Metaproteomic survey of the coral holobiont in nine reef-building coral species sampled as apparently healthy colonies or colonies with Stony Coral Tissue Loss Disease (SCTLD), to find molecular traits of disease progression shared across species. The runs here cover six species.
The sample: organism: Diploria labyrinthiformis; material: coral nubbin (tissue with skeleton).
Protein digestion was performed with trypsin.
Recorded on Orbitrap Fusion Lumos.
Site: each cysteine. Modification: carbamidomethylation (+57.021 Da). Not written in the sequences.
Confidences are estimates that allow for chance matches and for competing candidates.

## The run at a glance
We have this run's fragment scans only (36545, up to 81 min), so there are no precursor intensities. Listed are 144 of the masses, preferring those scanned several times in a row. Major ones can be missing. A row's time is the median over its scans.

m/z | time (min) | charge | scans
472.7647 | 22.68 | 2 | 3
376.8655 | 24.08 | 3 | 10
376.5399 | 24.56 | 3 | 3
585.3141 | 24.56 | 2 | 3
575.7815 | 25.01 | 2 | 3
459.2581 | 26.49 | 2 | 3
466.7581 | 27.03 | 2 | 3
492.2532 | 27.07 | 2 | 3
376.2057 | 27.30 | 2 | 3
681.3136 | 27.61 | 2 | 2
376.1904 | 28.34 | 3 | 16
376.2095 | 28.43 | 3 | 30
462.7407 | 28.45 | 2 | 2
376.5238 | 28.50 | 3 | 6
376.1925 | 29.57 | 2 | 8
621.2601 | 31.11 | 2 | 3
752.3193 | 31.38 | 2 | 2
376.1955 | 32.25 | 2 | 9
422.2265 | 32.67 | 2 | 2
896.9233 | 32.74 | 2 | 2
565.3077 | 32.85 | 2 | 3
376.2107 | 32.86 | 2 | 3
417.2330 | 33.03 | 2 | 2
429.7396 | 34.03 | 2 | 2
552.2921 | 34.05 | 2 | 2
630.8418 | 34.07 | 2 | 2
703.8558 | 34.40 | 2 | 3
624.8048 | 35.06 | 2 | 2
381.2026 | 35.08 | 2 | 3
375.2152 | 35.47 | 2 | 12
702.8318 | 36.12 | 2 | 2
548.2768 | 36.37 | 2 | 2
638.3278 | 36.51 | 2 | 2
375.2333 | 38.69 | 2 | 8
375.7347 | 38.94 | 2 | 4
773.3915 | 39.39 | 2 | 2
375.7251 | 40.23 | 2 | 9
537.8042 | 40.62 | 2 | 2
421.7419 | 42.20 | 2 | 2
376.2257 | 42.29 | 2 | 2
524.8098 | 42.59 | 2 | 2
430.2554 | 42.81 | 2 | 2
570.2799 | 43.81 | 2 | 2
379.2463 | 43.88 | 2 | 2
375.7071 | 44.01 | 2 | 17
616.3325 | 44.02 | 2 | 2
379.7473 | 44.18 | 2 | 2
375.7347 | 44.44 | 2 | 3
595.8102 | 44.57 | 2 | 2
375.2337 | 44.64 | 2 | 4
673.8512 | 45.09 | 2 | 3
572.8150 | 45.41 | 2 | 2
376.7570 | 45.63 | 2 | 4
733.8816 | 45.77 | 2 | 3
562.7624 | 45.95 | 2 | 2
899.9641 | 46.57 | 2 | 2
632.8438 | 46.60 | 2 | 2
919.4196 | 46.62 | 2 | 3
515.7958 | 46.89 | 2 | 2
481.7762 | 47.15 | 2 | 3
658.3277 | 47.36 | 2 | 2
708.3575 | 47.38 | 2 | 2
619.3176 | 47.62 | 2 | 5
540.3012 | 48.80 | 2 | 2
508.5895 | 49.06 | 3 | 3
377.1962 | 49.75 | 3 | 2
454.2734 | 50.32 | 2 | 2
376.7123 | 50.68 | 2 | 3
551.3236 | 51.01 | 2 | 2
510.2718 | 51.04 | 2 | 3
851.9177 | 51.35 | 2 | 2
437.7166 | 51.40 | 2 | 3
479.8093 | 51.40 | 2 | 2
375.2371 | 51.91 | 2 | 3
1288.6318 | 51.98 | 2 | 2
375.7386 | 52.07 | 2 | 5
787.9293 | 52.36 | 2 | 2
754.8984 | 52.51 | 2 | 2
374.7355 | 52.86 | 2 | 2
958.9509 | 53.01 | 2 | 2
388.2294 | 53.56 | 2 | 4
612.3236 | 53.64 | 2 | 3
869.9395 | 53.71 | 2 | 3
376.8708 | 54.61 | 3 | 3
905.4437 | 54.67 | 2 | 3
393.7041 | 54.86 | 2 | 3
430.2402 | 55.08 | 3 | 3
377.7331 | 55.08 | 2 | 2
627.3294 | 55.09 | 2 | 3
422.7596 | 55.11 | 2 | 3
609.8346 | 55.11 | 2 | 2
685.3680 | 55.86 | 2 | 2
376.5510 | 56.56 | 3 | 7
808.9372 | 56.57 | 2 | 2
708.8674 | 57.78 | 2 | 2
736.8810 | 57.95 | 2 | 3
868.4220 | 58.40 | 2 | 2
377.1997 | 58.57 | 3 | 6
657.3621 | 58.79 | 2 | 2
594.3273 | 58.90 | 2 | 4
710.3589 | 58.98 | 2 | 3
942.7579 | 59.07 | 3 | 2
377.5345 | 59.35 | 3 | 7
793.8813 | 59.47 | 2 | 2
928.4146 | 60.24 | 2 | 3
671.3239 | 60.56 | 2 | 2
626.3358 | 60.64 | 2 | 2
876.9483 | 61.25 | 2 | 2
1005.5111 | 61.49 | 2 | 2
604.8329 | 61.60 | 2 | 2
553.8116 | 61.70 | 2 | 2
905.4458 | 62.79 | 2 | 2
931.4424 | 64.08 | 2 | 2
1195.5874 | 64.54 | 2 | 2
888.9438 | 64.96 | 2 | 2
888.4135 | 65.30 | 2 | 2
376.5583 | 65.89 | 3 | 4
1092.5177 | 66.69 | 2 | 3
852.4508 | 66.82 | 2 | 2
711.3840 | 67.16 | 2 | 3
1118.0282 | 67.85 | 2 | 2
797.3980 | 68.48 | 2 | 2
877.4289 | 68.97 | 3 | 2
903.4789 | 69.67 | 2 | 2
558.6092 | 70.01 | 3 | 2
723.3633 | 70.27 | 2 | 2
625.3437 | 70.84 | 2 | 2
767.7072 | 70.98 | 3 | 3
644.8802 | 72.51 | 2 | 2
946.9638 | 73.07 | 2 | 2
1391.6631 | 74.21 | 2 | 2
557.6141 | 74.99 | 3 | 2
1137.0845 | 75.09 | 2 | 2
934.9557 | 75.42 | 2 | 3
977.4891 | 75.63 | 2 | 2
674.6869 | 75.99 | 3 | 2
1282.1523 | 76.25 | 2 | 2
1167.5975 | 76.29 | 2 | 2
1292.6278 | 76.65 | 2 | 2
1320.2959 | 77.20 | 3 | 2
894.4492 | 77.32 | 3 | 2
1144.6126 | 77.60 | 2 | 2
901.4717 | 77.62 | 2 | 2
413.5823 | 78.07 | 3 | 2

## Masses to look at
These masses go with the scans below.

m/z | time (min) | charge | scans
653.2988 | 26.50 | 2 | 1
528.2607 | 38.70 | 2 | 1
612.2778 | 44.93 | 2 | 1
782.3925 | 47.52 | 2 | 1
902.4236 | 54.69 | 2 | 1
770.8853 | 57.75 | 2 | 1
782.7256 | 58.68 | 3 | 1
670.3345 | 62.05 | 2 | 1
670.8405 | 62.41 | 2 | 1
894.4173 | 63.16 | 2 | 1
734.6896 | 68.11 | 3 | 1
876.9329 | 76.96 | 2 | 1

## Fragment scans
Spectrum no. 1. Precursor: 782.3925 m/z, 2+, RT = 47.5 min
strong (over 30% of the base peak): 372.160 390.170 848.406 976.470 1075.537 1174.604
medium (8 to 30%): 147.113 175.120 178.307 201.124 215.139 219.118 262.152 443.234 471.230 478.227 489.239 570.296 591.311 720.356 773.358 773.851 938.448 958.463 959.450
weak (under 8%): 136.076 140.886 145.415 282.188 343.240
Fragment assignments: y1 +R (175.120), y2 +S (262.152), y4 +SE (478.227), y5 +L (591.311), y6 +E (720.356), y7 +Q (848.406), y8 +Q (976.470), y9 +V (1075.537), y10 +V (1174.604), b3 +ELM(+15.99) (390.170), b4 +V (489.239), y8-18 (958.463), y8-17 (959.450), b3-18 (372.160), b4-18 (471.230), b5-18 (570.296), a2 (215.139), LS internal (201.124)
Putative peptide: ELM(+15.99)VVQQELSESR
Assignment confidence: 99%

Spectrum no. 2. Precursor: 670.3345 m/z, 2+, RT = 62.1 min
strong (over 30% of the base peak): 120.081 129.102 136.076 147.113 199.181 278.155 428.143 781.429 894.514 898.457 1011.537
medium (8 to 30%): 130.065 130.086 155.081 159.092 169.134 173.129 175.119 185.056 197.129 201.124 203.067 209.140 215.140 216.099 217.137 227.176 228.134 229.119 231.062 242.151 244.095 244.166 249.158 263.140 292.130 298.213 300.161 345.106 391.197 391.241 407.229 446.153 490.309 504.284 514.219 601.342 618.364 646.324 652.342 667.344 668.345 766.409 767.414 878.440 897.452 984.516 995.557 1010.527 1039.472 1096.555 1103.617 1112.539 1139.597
Fragment assignments: y1 +K (147.113), y2 +M (278.155), y4 +IV (490.309), y5 +Q (618.364), y6 +Y (781.429), y7 +L (894.514), y8 +T (995.557), b2 +DD (231.062), b3 +N (345.106), b4 +T (446.153), y1-18 (129.102), y1-17 (130.086), y5-17 (601.342), b4-18 (428.143), a2 (203.067), YQIV internal (504.284), immonium Y (136.076)
Putative peptide: DDNTLYQIVMK
Assignment confidence: 55%
Other possibilities: DDNTLYQVIMK, probability 35%
Another sequence also explains some of the peaks.

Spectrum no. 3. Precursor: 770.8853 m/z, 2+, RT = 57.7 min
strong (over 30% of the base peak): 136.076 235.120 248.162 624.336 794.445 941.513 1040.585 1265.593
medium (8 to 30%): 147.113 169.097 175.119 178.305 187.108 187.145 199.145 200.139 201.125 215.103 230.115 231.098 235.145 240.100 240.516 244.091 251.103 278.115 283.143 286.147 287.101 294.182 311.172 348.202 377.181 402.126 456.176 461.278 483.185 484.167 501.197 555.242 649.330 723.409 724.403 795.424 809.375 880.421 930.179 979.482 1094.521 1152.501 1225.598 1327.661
Fragment assignments: y1 +K (147.113), y2 +T (248.162), y4 +NV (461.278), y5 +Y (624.336), y6 +V (723.409), y7 +A (794.445), y8 +F (941.513), y9 +V (1040.585), b2 +VD (215.103), b5 +GND (501.197), b5-18 (483.185), b5-17 (484.167), a2 (187.108), VT internal (201.125), YN internal (278.115), DGN internal (287.101), VYN internal (377.181), DGND internal (402.126), immonium Y (136.076)
Putative peptide: VDGNDVFAVYNVTK
Assignment confidence: 90%

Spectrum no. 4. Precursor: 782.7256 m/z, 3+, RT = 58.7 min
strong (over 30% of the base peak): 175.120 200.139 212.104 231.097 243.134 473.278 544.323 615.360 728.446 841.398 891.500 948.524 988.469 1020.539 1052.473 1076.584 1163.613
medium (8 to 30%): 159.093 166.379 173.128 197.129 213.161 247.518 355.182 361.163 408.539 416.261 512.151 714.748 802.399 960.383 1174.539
Fragment assignments: y1 +R (175.120), y4 +VAA (416.261), y5 +Q (544.323), y6 +A (615.360), y7 +L (728.446), y8 +Y (891.500), y9 +G (948.524), y10 +Q (1076.584), y11 +S (1163.613), b8 (841.398), a2 (200.139), PN internal (212.104)
Putative peptide: NIKDDPASPNMSQGYLAQVAAR
Assignment confidence: 90%

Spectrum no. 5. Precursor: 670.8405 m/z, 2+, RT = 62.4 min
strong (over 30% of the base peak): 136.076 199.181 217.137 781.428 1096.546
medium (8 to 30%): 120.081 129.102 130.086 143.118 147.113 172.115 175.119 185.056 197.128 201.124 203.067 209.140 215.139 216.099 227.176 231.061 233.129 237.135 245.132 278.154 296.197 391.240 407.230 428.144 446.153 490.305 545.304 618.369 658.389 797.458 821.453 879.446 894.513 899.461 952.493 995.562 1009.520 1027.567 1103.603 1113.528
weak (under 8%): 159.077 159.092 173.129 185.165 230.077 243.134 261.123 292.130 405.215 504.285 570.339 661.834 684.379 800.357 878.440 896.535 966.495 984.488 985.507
Fragment assignments: y1 +K (147.113), y2 +M (278.154), y3 +I (391.240), y4 +V (490.305), y5 +Q (618.369), y6 +Y (781.428), y7 +L (894.513), y8 +T (995.562), b2 +DD (231.061), b4 +NT (446.153), y1-18 (129.102), y1-17 (130.086), b4-18 (428.144), a2 (203.067), LYQ internal (405.215), LYQV internal (504.285), immonium Y (136.076)
Putative peptide: DDNTLYQVIMK selected as M+1
Assignment confidence: 95%

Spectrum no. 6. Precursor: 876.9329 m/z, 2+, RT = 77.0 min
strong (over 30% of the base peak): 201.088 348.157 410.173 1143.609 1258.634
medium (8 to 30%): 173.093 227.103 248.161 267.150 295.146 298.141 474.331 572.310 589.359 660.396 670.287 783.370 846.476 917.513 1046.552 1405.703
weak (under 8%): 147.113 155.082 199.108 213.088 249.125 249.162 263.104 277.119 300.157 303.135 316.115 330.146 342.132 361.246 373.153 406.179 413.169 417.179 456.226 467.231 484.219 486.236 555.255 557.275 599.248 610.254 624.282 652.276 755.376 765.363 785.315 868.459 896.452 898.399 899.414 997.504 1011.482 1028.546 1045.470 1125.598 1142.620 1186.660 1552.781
Fragment assignments: nothing assigned
Putative peptide: unidentified

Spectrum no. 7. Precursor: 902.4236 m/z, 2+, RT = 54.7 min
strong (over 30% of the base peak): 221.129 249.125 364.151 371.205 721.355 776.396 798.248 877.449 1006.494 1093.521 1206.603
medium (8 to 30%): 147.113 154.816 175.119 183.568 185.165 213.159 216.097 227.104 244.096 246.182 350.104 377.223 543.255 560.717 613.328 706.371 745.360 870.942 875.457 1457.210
Fragment assignments: y1 +K (147.113), y2 +V (246.182), y3 +M (377.223), y6 +TNE (721.355), y8 +GV (877.449), y9 +E (1006.494), y10 +S (1093.521), y11 +L (1206.603), b2 +TF (249.125), b3 +D (364.151), a2 (221.129), TN internal (216.097), DSM(+15.99) internal (350.104)
Putative peptide: TFDSM(+15.99)LSEGVTNEMVK
Assignment confidence: 90%

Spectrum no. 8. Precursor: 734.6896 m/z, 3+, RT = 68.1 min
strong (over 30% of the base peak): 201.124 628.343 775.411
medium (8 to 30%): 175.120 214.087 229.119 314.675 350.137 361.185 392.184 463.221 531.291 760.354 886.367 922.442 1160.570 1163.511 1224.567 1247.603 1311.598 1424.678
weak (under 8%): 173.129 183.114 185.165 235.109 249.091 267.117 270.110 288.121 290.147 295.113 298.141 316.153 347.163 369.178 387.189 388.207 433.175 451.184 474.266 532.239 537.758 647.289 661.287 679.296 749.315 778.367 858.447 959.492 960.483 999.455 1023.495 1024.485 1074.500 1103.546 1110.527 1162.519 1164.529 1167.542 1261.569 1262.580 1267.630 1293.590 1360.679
Fragment assignments: y1 +R (175.120), y2 +D (290.147), y3 +A (361.185), y4 +I (474.266), y5 +G (531.291), y6 +P (628.343), y6^2 (314.675), y7 +F (775.411), y7^2 (388.207), y8 +M(+15.99) (922.442), y9 +T (1023.495), y10 +S (1110.527), y11 +G (1167.542), y12 +G (1224.567), y13 +S (1311.598), y14 +L (1424.678), b2 +DL (229.119), b3 +Y (392.184), b4 +A (463.221), b6 +N(+0.98)T (679.296), b7 +V (778.367), y8-64 (858.447), y9-64 (959.492), y11-64 (1103.546), y12-64 (1160.570), y13-64 (1247.603), y13-18 (1293.590), b6-18 (661.287), b7-18 (760.354), b9-18 (960.483), b11-18 (1074.500), b12-17 (1162.519), b13-18 (1262.580), a2 (201.124), YA internal (235.109), TM(+15.99) internal (249.091), M(+15.99)F-28 internal (267.117), AN(+0.98)T-18 internal (270.110), AN(+0.98)T internal (288.121), M(+15.99)F internal (295.113), N(+0.98)TV-18 internal (298.141), N(+0.98)TV internal (316.153), YAN(+0.98) internal (350.137), AN(+0.98)TV internal (387.189), YAN(+0.98)T internal (451.184)
Putative peptide: DLYAN(+0.98)TVLSGGSTM(+15.99)FPGIADR
Assignment confidence: 95%

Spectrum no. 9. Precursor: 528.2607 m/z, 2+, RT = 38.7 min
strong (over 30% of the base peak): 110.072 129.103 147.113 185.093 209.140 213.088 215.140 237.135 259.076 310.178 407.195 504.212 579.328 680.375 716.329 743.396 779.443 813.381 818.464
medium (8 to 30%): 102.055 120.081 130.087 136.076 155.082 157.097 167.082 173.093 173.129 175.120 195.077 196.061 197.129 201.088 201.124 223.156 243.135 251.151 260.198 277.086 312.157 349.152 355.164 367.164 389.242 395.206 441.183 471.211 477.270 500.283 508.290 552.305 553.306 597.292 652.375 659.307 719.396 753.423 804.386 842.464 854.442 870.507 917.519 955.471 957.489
Fragment assignments: y1 +K (147.113), y2 +Y (310.178), y5 +AYD (659.307), y6 +G (716.329), y7 +P (813.381), y7^2 (407.195), b2 +EI (243.135), y1-18 (129.103), y1-17 (130.087), a1 (102.055), a2 (215.140), PGAYD internal (504.212), immonium Y (136.076)
Putative peptide: EIPGAYDYK
Assignment confidence: 80%
Other possibilities: other, probability 20%

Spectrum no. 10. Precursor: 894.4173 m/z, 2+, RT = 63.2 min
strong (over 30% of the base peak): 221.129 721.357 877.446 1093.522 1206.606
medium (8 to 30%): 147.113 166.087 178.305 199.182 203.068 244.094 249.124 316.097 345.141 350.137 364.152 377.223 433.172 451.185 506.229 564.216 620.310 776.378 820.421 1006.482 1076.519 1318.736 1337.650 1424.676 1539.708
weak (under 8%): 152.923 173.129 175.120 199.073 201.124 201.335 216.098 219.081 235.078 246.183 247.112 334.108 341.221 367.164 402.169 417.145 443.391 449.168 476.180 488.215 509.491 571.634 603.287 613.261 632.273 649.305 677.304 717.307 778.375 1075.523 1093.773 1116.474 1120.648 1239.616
Compared with scan 7, the neutral mass is about 16.01 Da lighter. Recurring here: that scan's y1, y2, y3, y6, y8, y9, y10 and y11.
Fragment assignments: y1 +K (147.113), y2 +V (246.183), y3 +M (377.223), y5 +NE (620.310), y6 +T (721.357), y7 +V (820.421), y8 +G (877.446), y9 +E (1006.482), y10 +S (1093.522), y11 +L (1206.606), y12 +M (1337.650), y13 +S (1424.676), y14 +D (1539.708), b2 +TF (249.124), b3 +D (364.152), b4 +S (451.185), y5-17 (603.287), y10-18 (1075.523), b4-18 (433.172), b5-18 (564.216), b6-18 (677.304), a2 (221.129), LS-28 internal (173.129), LS internal (201.124), DS internal (203.068), TN internal (216.098), SM internal (219.081), NE internal (244.094), DSM-18 internal (316.097), DSM internal (334.108), TNE internal (345.141), FDS internal (350.137), TNEM internal (476.180)
Putative peptide: TFDSMLSEGVTNEMVK
Assignment confidence: 99%

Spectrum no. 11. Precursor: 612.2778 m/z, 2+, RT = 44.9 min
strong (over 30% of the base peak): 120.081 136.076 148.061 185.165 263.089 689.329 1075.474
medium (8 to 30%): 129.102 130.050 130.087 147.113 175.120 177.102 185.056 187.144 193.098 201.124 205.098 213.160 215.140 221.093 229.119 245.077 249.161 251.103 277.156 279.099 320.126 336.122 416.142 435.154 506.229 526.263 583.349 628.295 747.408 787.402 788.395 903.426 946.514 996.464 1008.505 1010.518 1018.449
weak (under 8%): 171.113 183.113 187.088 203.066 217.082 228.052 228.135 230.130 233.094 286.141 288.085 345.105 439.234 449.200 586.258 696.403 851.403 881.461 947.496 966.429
Fragment assignments: y1 +R (175.120), y3 +YT (439.234), y4 +S (526.263), y5 +Y (689.329), y6 +V (788.395), y7 +D (903.426), y8 +D (1018.449), y9 +G (1075.474), b2 +FG (205.098), b3 +D (320.126), b4 +D (435.154), b2-18 (187.088), a2 (177.102), YS-18 internal (233.094), YS internal (251.103), GDD internal (288.085), immonium F (120.081), immonium Y (136.076)
Putative peptide: FGDDVYSYTR selected as M+1
Assignment confidence: 99%

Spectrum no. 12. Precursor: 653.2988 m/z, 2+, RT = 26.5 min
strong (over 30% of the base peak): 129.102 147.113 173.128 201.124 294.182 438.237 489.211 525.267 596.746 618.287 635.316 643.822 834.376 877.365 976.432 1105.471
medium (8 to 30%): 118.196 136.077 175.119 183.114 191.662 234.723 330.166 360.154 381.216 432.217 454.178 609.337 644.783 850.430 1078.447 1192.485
Fragment assignments: y1 +R (175.119), y4 +AEG (432.217), y8 (877.365), y9 +V (976.432), y10 +E (1105.471), b2 +TV (201.124), b3 +E (330.166), b2-18 (183.114), a2 (173.128), prec-17^2 (644.783)
Putative peptide: TVEVN(+0.98)NTDAEGR
Assignment confidence: 30%
Other possibilities: TVEVNN(+0.98)TDAEGR, probability 25%; LSEVDIDDDER, probability 25%; other, probability 20%

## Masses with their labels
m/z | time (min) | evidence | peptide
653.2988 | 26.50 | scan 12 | TVEVN(+0.98)NTDAEGR (only a guess)
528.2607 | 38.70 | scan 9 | EIPGAYDYK (uncertain)
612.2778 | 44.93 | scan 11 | FGDDVYSYTR selected as M+1
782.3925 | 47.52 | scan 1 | ELM(+15.99)VVQQELSESR
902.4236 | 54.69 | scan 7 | TFDSM(+15.99)LSEGVTNEMVK
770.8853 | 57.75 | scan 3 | VDGNDVFAVYNVTK
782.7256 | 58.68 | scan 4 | NIKDDPASPNMSQGYLAQVAAR
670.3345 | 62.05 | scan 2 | DDNTLYQIVMK (uncertain)
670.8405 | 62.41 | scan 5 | DDNTLYQVIMK selected as M+1
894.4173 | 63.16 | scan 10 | TFDSMLSEGVTNEMVK
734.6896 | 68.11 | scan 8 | DLYAN(+0.98)TVLSGGSTM(+15.99)FPGIADR
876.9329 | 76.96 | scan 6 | not assigned